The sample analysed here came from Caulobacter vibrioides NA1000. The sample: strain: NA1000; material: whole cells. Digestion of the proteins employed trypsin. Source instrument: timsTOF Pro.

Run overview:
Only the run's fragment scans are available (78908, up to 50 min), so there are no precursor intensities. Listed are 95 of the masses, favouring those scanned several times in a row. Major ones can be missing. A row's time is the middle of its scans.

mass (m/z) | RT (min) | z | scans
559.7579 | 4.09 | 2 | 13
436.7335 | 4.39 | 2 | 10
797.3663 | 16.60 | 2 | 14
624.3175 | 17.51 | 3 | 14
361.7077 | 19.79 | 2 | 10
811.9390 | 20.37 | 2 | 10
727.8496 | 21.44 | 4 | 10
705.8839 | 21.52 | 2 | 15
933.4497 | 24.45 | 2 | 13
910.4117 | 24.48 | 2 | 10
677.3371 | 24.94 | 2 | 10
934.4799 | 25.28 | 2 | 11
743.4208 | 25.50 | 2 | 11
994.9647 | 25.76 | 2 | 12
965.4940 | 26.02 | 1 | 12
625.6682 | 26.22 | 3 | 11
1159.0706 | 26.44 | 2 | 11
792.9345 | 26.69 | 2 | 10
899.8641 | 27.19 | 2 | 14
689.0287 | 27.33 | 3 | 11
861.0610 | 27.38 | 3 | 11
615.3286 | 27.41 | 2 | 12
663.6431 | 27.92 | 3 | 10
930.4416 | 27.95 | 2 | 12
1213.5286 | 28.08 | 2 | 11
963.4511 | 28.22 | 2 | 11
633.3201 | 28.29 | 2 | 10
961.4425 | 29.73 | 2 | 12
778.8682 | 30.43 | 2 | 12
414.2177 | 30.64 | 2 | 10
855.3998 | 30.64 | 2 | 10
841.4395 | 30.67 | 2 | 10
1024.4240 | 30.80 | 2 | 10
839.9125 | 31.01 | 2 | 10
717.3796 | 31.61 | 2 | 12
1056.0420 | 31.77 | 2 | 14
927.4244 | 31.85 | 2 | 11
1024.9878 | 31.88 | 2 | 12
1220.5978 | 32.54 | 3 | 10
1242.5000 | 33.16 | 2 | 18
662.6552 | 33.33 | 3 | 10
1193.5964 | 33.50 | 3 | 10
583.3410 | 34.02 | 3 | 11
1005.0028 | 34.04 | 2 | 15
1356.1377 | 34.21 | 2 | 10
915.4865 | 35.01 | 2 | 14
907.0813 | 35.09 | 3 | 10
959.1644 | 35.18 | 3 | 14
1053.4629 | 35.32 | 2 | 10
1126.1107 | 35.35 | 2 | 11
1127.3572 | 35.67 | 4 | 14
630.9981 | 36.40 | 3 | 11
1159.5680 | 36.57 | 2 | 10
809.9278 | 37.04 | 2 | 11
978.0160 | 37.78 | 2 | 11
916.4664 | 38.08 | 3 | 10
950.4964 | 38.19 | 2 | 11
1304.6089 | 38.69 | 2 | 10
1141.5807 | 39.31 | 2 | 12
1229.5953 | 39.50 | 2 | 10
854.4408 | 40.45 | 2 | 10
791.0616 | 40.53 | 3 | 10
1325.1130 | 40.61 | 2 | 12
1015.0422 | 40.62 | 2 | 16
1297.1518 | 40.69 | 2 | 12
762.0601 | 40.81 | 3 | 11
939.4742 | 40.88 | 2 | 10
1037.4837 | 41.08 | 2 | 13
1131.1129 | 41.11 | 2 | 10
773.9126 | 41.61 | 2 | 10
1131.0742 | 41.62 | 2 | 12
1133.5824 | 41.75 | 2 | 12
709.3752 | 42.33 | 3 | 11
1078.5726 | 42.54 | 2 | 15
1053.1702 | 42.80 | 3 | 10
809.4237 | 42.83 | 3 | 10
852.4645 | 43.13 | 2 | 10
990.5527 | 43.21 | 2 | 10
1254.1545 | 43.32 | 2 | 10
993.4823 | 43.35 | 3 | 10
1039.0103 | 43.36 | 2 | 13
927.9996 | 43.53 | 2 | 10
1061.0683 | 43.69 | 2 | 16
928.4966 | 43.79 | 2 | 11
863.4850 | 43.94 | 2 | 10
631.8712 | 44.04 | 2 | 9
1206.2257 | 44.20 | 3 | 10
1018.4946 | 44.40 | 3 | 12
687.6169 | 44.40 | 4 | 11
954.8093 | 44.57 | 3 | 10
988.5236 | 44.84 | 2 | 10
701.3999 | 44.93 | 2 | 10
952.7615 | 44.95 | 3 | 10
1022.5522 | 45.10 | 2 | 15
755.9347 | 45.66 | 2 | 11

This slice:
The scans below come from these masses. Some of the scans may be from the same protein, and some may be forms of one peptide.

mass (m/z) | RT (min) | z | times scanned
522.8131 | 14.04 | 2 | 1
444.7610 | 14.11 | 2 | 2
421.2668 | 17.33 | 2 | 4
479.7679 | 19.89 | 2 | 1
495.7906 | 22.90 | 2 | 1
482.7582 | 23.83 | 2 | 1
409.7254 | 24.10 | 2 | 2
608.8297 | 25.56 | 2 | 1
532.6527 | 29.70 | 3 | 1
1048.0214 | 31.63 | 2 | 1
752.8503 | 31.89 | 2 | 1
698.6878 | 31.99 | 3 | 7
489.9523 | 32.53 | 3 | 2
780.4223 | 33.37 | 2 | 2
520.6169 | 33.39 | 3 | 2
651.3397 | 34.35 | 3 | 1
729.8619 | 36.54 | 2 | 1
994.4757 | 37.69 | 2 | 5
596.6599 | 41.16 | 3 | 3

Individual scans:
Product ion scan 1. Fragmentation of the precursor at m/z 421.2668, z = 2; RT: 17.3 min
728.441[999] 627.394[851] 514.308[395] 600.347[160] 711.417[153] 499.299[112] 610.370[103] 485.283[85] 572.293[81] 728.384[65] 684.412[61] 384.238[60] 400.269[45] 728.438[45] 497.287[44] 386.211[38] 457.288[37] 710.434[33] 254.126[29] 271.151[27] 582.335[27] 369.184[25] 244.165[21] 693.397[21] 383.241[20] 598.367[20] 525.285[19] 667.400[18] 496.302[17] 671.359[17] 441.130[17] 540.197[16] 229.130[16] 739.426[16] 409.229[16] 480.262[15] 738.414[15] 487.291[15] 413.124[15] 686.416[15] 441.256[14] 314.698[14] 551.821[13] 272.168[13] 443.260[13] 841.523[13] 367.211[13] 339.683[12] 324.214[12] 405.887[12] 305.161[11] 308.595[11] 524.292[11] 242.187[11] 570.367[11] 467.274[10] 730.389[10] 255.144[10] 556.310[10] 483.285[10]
Identified fragments:
m/z 244.165: y2
m/z 400.269: y3
m/z 514.308: y4
m/z 627.394: y5
m/z 728.441: y6
m/z 598.367: b5
m/z 383.241: y3-NH3
m/z 496.302: y4-H2O
m/z 497.287: y4-NH3
m/z 610.370: y5-NH3
m/z 710.434: y6-H2O
m/z 711.417: y6-NH3
m/z 841.523: p
m/z 271.151: NR internal
m/z 384.238: LNR internal
m/z 485.283: TLNR internal
Assignment: ITLNRPK (near certain, 99%)

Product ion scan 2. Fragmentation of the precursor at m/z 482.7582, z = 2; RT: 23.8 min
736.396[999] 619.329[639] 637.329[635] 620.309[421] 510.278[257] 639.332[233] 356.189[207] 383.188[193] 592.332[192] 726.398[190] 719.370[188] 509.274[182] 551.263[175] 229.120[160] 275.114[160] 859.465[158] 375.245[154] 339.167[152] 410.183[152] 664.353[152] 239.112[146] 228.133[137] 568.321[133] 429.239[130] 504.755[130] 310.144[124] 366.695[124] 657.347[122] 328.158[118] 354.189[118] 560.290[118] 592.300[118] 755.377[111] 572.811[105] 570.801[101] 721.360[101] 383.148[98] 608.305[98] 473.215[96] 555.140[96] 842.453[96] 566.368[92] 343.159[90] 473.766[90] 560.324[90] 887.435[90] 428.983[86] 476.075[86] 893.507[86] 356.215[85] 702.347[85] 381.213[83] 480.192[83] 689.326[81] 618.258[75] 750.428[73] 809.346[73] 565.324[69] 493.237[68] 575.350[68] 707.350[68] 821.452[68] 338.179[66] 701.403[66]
Identified fragments:
m/z 381.213: y3
m/z 509.274: y4
m/z 637.329: y5
m/z 736.396: y6
m/z 229.120: b2
m/z 620.309: y5-NH3
m/z 719.370: y6-NH3
Assignment: DLVQQAYK (near certain, 98%)

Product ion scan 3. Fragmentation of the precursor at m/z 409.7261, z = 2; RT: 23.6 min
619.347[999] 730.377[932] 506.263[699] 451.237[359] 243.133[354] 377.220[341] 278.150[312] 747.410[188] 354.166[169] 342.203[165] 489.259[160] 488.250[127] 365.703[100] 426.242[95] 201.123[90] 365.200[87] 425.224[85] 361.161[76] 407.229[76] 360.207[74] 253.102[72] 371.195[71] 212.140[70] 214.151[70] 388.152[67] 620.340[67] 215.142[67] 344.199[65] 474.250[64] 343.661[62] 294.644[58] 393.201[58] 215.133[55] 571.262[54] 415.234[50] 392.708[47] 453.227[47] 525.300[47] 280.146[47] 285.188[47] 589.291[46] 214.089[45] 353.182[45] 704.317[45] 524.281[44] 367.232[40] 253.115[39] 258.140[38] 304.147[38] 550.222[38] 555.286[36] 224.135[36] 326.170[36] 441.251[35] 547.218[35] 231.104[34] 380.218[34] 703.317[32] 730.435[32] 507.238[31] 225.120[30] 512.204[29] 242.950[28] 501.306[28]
Identified fragments:
m/z 278.150: y2
m/z 377.220: y3
m/z 506.263: y4
m/z 619.347: y5
m/z 747.410: y6
m/z 488.250: y4-H2O
m/z 730.377: y6-NH3
m/z 365.200: y6-H2O²⁺
m/z 524.281: b5-NH3
m/z 285.188: a3
m/z 243.133: LE internal
m/z 342.203: LEV internal
Assignment: AQLEVMK (near certain, 99%)

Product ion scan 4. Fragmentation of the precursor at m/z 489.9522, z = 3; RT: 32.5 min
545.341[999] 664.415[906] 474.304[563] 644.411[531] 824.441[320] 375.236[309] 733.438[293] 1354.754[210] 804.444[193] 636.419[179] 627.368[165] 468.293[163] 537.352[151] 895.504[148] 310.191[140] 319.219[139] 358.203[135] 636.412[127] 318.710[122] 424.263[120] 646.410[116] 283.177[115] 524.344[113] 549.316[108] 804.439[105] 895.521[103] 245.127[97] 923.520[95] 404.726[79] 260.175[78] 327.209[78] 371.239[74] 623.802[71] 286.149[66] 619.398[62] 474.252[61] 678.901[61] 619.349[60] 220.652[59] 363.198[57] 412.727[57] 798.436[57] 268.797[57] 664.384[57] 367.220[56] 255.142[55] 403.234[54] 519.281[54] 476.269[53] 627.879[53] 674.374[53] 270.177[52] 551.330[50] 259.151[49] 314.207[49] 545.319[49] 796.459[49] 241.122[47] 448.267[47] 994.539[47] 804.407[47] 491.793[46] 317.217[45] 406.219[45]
Identified fragments:
m/z 375.236: y3
m/z 474.304: y4
m/z 545.341: y5
m/z 644.411: y6
m/z 804.439: y7
m/z 549.316: y10²⁺
m/z 627.368: y11²⁺
m/z 1354.754: y12
m/z 371.239: b3
m/z 468.293: b4
m/z 283.177: b5²⁺
m/z 664.415: b6
m/z 824.441: b7
m/z 412.727: b7²⁺
m/z 923.520: b8
m/z 994.539: b9
m/z 245.127: y2-NH3
m/z 358.203: y3-NH3
m/z 646.410: b6-H2O
m/z 636.419: a6
m/z 895.521: a8
Assignment: LTRPPVC[+57.0215]VAVISR (near certain, 99%)

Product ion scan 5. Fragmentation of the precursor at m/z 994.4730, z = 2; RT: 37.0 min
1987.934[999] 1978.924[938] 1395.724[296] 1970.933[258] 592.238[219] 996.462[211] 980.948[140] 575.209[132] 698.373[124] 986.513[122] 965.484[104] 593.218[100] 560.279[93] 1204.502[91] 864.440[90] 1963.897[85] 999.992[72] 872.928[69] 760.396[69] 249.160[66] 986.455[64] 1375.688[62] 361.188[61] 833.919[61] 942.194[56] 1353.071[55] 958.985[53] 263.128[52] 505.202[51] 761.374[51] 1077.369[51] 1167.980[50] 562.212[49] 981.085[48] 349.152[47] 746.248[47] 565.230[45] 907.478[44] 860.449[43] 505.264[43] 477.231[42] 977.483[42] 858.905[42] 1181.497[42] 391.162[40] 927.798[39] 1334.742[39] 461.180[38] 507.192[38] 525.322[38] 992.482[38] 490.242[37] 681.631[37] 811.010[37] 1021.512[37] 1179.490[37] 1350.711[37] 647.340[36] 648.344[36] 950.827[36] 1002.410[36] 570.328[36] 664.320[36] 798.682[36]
Identified fragments: -
Assignment: no reliable match

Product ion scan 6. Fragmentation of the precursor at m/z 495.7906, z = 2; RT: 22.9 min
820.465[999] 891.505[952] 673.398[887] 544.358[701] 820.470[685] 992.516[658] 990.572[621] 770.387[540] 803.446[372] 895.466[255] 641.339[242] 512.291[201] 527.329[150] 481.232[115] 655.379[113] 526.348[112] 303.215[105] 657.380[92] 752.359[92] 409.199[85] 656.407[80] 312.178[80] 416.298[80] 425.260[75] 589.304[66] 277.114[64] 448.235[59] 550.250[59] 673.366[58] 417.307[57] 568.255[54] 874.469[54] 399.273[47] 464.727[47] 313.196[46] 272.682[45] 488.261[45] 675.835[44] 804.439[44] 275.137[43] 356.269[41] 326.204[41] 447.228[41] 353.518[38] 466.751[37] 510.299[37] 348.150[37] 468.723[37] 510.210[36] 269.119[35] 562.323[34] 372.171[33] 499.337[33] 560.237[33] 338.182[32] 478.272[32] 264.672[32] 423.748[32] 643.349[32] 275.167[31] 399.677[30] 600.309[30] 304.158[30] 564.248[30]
Identified fragments:
m/z 303.215: y2
m/z 416.298: y3
m/z 544.358: y4
m/z 272.682: y4²⁺
m/z 673.398: y5
m/z 820.465: y6
m/z 891.505: y7
m/z 447.228: b4
m/z 399.273: y3-NH3
m/z 526.348: y4-H2O
m/z 527.329: y4-NH3
m/z 803.446: y6-NH3
m/z 874.469: y7-NH3
m/z 990.572: p
Assignment: VAFEQLKR (near certain, 99%)

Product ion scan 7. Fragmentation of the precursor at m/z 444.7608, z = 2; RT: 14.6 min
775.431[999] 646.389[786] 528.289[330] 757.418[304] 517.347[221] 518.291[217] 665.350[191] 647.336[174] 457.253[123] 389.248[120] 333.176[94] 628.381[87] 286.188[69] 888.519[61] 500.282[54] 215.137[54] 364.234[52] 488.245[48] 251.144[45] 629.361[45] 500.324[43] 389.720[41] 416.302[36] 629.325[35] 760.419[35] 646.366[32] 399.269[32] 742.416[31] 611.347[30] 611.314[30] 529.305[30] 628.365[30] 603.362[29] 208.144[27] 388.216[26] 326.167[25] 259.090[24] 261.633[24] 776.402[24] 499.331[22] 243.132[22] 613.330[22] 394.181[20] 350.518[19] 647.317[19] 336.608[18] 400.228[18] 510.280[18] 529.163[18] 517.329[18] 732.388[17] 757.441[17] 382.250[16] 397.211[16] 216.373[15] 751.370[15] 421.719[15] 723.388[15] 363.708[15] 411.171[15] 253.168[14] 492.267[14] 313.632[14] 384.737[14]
Identified fragments:
m/z 416.302: y3
m/z 517.347: y4
m/z 646.389: y5
m/z 775.431: y6
m/z 388.216: y6²⁺
m/z 243.132: b2
m/z 742.416: b6
m/z 286.188: y2-NH3
m/z 399.269: y3-NH3
m/z 499.331: y4-H2O
m/z 500.324: y4-NH3
m/z 628.381: y5-H2O
m/z 629.361: y5-NH3
m/z 757.418: y6-H2O
m/z 215.137: a2
m/z 888.519: p
m/z 259.090: EE internal
m/z 500.282: ETLR internal
Assignment: IEETLRK (near certain, 98%)

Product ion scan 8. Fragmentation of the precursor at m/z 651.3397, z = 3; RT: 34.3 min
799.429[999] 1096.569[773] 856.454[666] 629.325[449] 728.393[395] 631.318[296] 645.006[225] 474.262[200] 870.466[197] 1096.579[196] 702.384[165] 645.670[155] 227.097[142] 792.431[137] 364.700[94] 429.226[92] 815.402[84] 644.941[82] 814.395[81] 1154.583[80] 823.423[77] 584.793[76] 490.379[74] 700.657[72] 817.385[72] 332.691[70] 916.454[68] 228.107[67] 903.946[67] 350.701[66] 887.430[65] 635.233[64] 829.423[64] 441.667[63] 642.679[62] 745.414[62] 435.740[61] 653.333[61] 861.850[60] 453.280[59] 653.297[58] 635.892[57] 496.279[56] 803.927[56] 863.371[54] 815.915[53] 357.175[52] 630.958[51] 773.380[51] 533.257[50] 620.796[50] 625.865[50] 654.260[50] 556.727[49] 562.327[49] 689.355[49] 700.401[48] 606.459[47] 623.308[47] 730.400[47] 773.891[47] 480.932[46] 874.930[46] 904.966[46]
Identified fragments:
m/z 474.262: y4
m/z 702.384: y6
m/z 799.429: y7
m/z 870.466: y8
m/z 435.740: y8²⁺
m/z 1096.569: y10
m/z 629.325: b5
m/z 728.393: b6
m/z 364.700: b6²⁺
m/z 856.454: b7
m/z 653.333: y12-H2O²⁺
m/z 533.257: b9-NH3²⁺
m/z 815.915: b15-H2O²⁺
m/z 700.401: a6
m/z 645.670: p-NH3³⁺
m/z 357.175: EVQ internal
m/z 496.279: PLDGL internal
Assignment: TRIEEVQPEAPLDGLER (very likely, 90%)

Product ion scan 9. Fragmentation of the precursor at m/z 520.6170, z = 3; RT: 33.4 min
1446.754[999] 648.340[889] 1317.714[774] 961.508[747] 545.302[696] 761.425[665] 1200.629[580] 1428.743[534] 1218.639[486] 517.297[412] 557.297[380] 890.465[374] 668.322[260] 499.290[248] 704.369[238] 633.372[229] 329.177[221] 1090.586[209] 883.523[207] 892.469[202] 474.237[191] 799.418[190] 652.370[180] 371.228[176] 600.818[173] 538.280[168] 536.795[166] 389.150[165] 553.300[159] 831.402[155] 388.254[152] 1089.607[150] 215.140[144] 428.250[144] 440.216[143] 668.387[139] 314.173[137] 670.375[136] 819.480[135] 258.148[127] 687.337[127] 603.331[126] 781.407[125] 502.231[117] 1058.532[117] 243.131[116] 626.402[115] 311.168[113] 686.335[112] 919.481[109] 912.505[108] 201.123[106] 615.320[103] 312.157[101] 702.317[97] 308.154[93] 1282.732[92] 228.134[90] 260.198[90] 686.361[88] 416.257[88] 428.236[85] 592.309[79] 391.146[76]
Identified fragments:
m/z 260.198: y2
m/z 388.254: y3
m/z 517.297: y4
m/z 648.340: y5
m/z 761.425: y6
m/z 890.465: y7
m/z 961.508: y8
m/z 1089.607: y9
m/z 545.302: y9²⁺
m/z 1218.639: y10
m/z 1317.714: y11
m/z 1446.754: y12
m/z 243.131: b2
m/z 670.375: b6
m/z 799.418: b7
m/z 912.505: b8
m/z 371.228: y3-NH3
m/z 499.290: y4-H2O
m/z 536.795: y9-NH3²⁺
m/z 1200.629: y10-H2O
m/z 600.818: y10-H2O²⁺
m/z 1428.743: y12-H2O
m/z 652.370: b6-H2O
m/z 781.407: b7-H2O
m/z 215.140: a2
m/z 314.173: AEI internal
m/z 389.150: MEQ internal
m/z 428.250: VEKA internal
m/z 502.231: IMEQ internal
Assignment: LEVEKAEIMEQIK (near certain, 99%)

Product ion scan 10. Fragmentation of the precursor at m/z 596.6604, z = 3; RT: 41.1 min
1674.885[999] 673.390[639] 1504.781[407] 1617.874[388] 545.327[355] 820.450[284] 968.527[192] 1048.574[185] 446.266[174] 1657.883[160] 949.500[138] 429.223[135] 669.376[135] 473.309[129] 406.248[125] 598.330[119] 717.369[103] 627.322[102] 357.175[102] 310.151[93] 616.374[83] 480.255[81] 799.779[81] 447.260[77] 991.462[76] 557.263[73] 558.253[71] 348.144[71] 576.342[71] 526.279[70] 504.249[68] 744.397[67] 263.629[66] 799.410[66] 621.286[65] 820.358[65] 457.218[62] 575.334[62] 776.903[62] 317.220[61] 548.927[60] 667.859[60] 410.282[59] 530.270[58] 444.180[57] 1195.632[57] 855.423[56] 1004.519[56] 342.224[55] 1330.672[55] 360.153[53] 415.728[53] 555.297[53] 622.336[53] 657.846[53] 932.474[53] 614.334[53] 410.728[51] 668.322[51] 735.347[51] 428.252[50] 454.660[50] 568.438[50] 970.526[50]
Identified fragments:
m/z 317.220: y3
m/z 446.266: y4
m/z 545.327: y5
m/z 616.374: y6
m/z 673.390: y7
m/z 820.450: y8
m/z 410.728: y8²⁺
m/z 949.500: y9
m/z 1048.574: y10
m/z 1195.632: y11
m/z 598.330: y11²⁺
m/z 717.369: y13²⁺
m/z 1504.781: y14
m/z 1617.874: y15
m/z 1674.885: y16
m/z 968.527: b9
m/z 622.336: b12²⁺
m/z 428.252: y4-H2O
m/z 932.474: y9-NH3
m/z 657.846: y12-H2O²⁺
m/z 1657.883: y16-NH3
m/z 575.334: b6-H2O
m/z 310.151: ATH internal
m/z 357.175: GAVE internal
m/z 457.218: ATHF internal
Assignment: LGIATHFVEFGAVEGLK (near certain, 99%)

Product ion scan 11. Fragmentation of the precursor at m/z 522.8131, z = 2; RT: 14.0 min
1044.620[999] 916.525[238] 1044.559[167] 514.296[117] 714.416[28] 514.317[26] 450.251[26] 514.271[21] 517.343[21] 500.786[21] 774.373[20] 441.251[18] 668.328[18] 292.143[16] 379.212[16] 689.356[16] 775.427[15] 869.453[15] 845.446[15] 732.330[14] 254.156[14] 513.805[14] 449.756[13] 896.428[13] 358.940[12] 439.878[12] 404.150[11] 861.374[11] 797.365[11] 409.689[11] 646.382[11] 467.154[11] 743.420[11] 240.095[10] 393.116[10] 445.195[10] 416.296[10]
Compared with scan 7, this peptide measures about 156.10 Da heavier. The peaks in common include scan 7's y3, y4, y5 and y6.
Identified fragments:
m/z 416.296: y3
m/z 517.343: y4
m/z 646.382: y5
m/z 775.427: y6
m/z 449.756: b7²⁺
m/z 379.212: y6-H2O²⁺
m/z 513.805: p-H2O²⁺
m/z 514.296: p-NH3²⁺
Assignment: RIEETLRK (very likely, 90%)

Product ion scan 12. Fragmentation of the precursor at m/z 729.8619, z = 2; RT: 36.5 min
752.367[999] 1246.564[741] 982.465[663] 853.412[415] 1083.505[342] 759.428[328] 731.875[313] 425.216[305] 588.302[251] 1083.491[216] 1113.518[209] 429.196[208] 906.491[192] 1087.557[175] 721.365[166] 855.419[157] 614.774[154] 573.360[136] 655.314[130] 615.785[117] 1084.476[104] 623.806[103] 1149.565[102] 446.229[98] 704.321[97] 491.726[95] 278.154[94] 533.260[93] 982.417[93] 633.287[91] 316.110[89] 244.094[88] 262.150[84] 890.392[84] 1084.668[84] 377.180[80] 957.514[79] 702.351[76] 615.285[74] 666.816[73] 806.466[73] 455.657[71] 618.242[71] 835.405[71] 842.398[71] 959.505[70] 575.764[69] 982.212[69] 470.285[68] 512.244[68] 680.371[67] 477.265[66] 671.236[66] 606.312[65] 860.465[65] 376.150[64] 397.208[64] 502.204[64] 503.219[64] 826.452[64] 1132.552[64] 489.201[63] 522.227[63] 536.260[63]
Identified fragments:
m/z 278.154: y2
m/z 425.216: y3
m/z 655.314: y5
m/z 752.367: y6
m/z 853.412: y7
m/z 982.465: y8
m/z 491.726: y8²⁺
m/z 1083.505: y9
m/z 1246.564: y10
m/z 477.265: b4
m/z 606.312: b5
m/z 536.260: y4-H2O
m/z 835.405: y7-H2O
m/z 614.774: y10-H2O²⁺
m/z 615.285: y10-NH3²⁺
m/z 588.302: b5-H2O
m/z 429.196: TETP internal
Assignment: LVYTETPTEFMK (near certain, 99%)

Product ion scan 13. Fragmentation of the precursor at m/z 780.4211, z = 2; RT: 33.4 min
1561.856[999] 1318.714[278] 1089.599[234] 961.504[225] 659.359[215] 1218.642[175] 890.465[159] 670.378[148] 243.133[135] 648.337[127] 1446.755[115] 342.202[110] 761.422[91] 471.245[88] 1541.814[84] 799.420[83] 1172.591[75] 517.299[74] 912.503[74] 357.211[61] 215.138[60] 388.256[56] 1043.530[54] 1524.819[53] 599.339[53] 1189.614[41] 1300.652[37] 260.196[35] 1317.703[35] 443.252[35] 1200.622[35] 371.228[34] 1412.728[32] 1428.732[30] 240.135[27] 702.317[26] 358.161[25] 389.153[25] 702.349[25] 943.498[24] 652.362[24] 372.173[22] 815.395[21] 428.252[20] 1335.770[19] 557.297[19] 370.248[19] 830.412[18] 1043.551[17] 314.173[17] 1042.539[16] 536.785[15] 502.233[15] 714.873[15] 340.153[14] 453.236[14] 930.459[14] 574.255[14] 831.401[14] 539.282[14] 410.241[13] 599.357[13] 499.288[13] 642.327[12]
The same neutral mass as scan 9, in a different charge state and at about the same time. Shared peaks include that scan's y5, y6, y7, y8, y9, y10, y11 and y12.
Identified fragments:
m/z 260.196: y2
m/z 388.256: y3
m/z 517.299: y4
m/z 648.337: y5
m/z 761.422: y6
m/z 890.465: y7
m/z 961.504: y8
m/z 1089.599: y9
m/z 1218.642: y10
m/z 1317.703: y11
m/z 659.359: y11²⁺
m/z 1446.755: y12
m/z 243.133: b2
m/z 342.202: b3
m/z 471.245: b4
m/z 599.339: b5
m/z 670.378: b6
m/z 799.420: b7
m/z 912.503: b8
m/z 1043.551: b9
m/z 1172.591: b10
m/z 1300.652: b11
m/z 370.248: y3-H2O
m/z 371.228: y3-NH3
m/z 499.288: y4-H2O
m/z 943.498: y8-H2O
m/z 536.785: y9-NH3²⁺
m/z 1200.622: y10-H2O
m/z 1428.732: y12-H2O
m/z 714.873: y12-H2O²⁺
m/z 453.236: b4-H2O
m/z 652.362: b6-H2O
m/z 215.138: a2
m/z 443.252: a4
m/z 314.173: AEI internal
m/z 340.153: EVE-H2O internal
m/z 357.211: VEK internal
m/z 358.161: EVE internal
m/z 428.252: VEKA internal
m/z 502.233: IMEQ internal
Assignment: LEVEKAEIMEQIK (near certain, 99%)

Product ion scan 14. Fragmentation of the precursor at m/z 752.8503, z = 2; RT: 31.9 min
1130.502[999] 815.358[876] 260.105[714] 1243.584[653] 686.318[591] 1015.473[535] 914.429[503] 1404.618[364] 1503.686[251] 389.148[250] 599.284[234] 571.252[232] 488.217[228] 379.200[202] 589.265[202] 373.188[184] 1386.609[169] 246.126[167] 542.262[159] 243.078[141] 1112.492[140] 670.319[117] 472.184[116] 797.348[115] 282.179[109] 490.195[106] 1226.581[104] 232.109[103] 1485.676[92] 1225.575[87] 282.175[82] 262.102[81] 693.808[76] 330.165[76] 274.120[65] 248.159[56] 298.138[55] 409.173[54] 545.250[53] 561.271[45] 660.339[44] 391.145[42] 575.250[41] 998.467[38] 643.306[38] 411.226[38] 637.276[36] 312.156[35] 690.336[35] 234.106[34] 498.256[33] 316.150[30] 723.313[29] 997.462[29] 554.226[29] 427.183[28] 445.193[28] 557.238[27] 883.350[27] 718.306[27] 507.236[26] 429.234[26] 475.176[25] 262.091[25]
Identified fragments: -
Assignment: not identified
Part of the spectrum fits: VC[+57.0215]IDTVESGYMTK (2+, m/z 751.85): y2 248.159, b2 260.105, b3 373.188, y3 379.200, b4 488.217, y4 542.262, b5 589.265, y5 599.284, y6 686.318, y7 815.358, y8 914.429, y9 1015.473, y10 1130.502, y11 1243.584

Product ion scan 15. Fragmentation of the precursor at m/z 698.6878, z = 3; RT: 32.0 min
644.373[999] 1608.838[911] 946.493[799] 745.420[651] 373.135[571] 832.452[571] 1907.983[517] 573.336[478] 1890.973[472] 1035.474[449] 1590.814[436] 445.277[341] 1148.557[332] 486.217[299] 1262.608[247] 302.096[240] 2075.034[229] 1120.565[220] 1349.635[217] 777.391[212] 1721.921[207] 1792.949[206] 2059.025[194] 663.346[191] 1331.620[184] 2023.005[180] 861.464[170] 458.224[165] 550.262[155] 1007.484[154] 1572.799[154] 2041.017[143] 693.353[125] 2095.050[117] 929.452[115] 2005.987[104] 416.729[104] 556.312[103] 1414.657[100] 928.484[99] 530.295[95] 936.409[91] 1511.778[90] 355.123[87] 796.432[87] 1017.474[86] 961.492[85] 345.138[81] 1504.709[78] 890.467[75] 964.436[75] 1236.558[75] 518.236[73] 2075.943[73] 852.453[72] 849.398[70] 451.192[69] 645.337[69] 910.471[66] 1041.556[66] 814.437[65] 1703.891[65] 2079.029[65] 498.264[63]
Identified fragments:
m/z 445.277: y4
m/z 573.336: y5
m/z 644.373: y6
m/z 745.420: y7
m/z 832.452: y8
m/z 416.729: y8²⁺
m/z 946.493: y9
m/z 530.295: y10²⁺
m/z 1511.778: y14
m/z 1608.838: y15
m/z 1721.921: y16
m/z 861.464: y16²⁺
m/z 1792.949: y17
m/z 1907.983: y18
m/z 2023.005: y19
m/z 302.096: b3
m/z 373.135: b4
m/z 486.217: b5
m/z 936.409: b9
m/z 1035.474: b10
m/z 518.236: b10²⁺
m/z 1148.557: b11
m/z 1262.608: b12
m/z 1349.635: b13
m/z 556.312: y5-NH3
m/z 814.437: y8-H2O
m/z 928.484: y9-H2O
m/z 1041.556: y10-H2O
m/z 1590.814: y15-H2O
m/z 1703.891: y16-H2O
m/z 852.453: y16-H2O²⁺
m/z 1890.973: y18-NH3
m/z 2005.987: y19-NH3
m/z 355.123: b4-H2O
m/z 1017.474: b10-H2O
m/z 1331.620: b13-H2O
m/z 345.138: a4
m/z 458.224: a5
m/z 1007.484: a10
m/z 1120.565: a11
m/z 451.192: PHTD internal
m/z 550.262: PHTDV internal
m/z 663.346: PHTDVL internal
Assignment: ADDAIPHTDVLNSTAQGQLK (near certain, 99%)

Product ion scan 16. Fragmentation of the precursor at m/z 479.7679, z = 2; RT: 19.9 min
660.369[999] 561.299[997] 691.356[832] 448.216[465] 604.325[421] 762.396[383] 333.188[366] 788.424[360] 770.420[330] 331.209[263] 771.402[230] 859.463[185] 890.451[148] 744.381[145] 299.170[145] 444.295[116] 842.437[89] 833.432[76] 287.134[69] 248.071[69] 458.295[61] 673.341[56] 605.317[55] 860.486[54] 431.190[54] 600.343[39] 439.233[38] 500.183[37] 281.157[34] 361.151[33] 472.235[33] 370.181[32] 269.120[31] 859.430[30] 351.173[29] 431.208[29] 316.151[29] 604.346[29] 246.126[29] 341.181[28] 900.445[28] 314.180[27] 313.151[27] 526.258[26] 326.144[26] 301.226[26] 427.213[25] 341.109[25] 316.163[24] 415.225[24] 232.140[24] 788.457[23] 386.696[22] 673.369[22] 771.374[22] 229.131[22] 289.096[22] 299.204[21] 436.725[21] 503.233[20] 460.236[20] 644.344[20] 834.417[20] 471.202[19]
Identified fragments:
m/z 333.188: y3
m/z 448.216: y4
m/z 561.299: y5
m/z 281.157: y5²⁺
m/z 660.369: y6
m/z 788.424: y7
m/z 859.463: y8
m/z 299.170: b3
m/z 229.131: y2-NH3
m/z 316.163: y3-NH3
m/z 431.190: y4-NH3
m/z 770.420: y7-H2O
m/z 771.402: y7-NH3
m/z 842.437: y8-NH3
m/z 316.151: IDS internal
Assignment: VAQVIDSAR (near certain, 99%)

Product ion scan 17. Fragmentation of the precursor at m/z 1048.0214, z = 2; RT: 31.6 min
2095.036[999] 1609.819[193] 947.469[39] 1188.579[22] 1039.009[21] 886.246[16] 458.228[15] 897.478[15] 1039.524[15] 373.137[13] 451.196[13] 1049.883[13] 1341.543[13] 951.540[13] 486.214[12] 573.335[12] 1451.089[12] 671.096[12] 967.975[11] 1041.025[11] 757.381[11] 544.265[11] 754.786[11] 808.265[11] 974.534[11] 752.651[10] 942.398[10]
Relative to scan 15, this peptide measures about 0.99 Da heavier. Shared peaks include that scan's b4, b5 and y5. Shifted by that mass: that scan's y9 to 947.469, y15 to 1609.819.
Identified fragments:
m/z 573.335: y5
m/z 947.469: y9
m/z 1609.819: y15
m/z 897.478: y17²⁺
m/z 373.137: b4
m/z 486.214: b5
m/z 458.228: a5
m/z 1039.009: p-H2O²⁺
m/z 1039.524: p-NH3²⁺
m/z 2095.036: p
m/z 451.196: PHTD internal
Assignment: ADDAIPHTDVLN[+0.9840]STAQGQLK (toss-up, 55%); else anything else (toss-up, 45%)

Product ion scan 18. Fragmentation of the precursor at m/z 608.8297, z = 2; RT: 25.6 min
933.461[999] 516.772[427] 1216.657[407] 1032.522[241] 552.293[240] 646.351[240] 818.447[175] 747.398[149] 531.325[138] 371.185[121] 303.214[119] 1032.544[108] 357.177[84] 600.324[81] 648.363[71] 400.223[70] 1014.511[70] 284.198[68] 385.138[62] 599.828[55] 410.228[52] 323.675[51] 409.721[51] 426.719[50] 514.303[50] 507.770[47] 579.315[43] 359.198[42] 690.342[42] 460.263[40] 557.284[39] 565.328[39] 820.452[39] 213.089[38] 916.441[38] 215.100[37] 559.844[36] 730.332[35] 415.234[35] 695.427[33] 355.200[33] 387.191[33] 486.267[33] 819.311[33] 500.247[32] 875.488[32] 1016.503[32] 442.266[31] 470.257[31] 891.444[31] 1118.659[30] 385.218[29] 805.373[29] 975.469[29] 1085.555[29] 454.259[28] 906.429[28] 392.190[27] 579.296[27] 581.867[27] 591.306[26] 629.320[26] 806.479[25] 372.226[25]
Identified fragments:
m/z 303.214: y2
m/z 531.325: y4
m/z 646.351: y5
m/z 323.675: y5²⁺
m/z 747.398: y6
m/z 818.447: y7
m/z 409.721: y7²⁺
m/z 933.461: y8
m/z 1032.522: y9
m/z 516.772: y9²⁺
m/z 552.293: y10²⁺
m/z 284.198: b3
m/z 470.257: b5
m/z 400.223: y3-H2O
m/z 514.303: y4-NH3
m/z 629.320: y5-NH3
m/z 916.441: y8-NH3
m/z 1014.511: y9-H2O
m/z 507.770: y9-H2O²⁺
m/z 1085.555: y10-H2O
m/z 442.266: a5
m/z 599.828: p-H2O²⁺
m/z 600.324: p-NH3²⁺
m/z 1216.657: p
m/z 215.100: VD internal
m/z 357.177: AVDA internal
m/z 385.218: LDR internal
m/z 500.247: DLDR internal
Assignment: LAVDATDLDRK (near certain, 99%)

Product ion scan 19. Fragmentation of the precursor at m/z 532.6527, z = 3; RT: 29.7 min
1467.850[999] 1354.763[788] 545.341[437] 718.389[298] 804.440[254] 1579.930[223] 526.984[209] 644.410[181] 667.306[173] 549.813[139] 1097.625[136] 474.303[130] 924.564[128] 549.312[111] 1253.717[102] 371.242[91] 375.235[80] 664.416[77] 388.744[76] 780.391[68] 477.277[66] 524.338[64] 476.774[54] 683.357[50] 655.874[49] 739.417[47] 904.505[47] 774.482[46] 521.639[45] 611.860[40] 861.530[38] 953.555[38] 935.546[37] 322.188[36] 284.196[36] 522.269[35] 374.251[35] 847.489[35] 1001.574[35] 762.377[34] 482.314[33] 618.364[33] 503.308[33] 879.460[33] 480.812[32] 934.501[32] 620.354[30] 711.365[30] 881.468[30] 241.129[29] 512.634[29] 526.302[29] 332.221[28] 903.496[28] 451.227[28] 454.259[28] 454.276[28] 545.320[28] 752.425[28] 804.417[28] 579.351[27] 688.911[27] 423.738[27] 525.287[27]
Compared with scan 4, the neutral mass is about 128.10 Da heavier. Recurring here: that scan's y3, y4, y5, y6, y7, y10²⁺ and y12. Shifted by that mass, divided by the ion's charge: that scan's b7²⁺ to 476.774 (b8²⁺ here).
Identified fragments:
m/z 375.235: y3
m/z 474.303: y4
m/z 545.341: y5
m/z 644.410: y6
m/z 804.440: y7
m/z 549.312: y10²⁺
m/z 1253.717: y11
m/z 1354.763: y12
m/z 1467.850: y13
m/z 476.774: b8²⁺
m/z 482.314: b4-NH3
m/z 284.196: AVI internal
m/z 371.242: LTR internal
m/z 549.813: y10²⁺ M+1
Assignment: KLTRPPVC[+57.0215]VAVISR (near certain, 99%)

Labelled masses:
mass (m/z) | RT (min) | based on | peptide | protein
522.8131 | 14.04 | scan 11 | RIEETLRK | 3-hydroxyisobutyryl-CoA hydrolase (A0A0H3C7V7)
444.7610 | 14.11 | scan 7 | IEETLRK | 3-hydroxyisobutyryl-CoA hydrolase (A0A0H3C7V7)
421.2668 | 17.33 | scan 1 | ITLNRPK | 3-hydroxyisobutyryl-CoA hydrolase (A0A0H3C7V7)
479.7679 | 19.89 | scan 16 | VAQVIDSAR | clpS
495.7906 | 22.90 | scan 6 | VAFEQLKR | 3-hydroxyisobutyryl-CoA hydrolase (A0A0H3C7V7)
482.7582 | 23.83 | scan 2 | DLVQQAYK | M61 glycyl aminopeptidase (A0A0H3CCH2)
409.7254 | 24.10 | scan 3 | AQLEVMK | 3-hydroxyisobutyryl-CoA hydrolase (A0A0H3C7V7)
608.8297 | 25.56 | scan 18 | LAVDATDLDRK | M61 glycyl aminopeptidase (A0A0H3CCH2)
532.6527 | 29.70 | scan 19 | KLTRPPVC[+57.0215]VAVISR | Putative NAD(P)H nitroreductase (A0A0H3CCZ5)
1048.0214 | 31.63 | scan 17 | ADDAIPHTDVLN[+0.9840]STAQGQLK (uncertain) | CCNA_03428, if the peptide is right
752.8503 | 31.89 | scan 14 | unlabelled | -
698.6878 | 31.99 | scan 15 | ADDAIPHTDVLNSTAQGQLK | CCNA_03428
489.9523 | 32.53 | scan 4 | LTRPPVC[+57.0215]VAVISR | Putative NAD(P)H nitroreductase (A0A0H3CCZ5)
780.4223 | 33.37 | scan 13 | LEVEKAEIMEQIK | CCNA_03428
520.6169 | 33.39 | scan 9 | LEVEKAEIMEQIK | CCNA_03428
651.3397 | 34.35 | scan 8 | TRIEEVQPEAPLDGLER | M61 glycyl aminopeptidase (A0A0H3CCH2)
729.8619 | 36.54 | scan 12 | LVYTETPTEFMK | M61 glycyl aminopeptidase (A0A0H3CCH2)
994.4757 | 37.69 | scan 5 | unlabelled | -
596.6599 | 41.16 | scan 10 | LGIATHFVEFGAVEGLK | 3-hydroxyisobutyryl-CoA hydrolase (A0A0H3C7V7)

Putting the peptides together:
- Scans 1, 3, 6, 7, 10 and 11: 6 peptides of 3-hydroxyisobutyryl-CoA hydrolase (CCNA_01414, A0A0H3C7V7). These scans cover residues 18-24, 179-195, 204-211, 254-260 and 269-276 of its 350 residues.
- Scans 2, 8, 12 and 18: 4 peptides of M61 glycyl aminopeptidase (CCNA_03146, A0A0H3CCH2). These scans cover residues 59-69, 270-277, 504-520 and 525-536 of its 653 residues.
- Scans 4 and 19: 2 peptides of Putative NAD(P)H nitroreductase (CCNA_02736, A0A0H3CCZ5). These scans cover residues 103-116 of its 204 residues.
- Scans 9, 13 and 15: 2 peptides of UPF0335 protein CCNA_03428 (CCNA_03428, B8H4R9). These scans cover residues 2-21 and 30-42 of its 89 residues. Scan 17 may belong here too.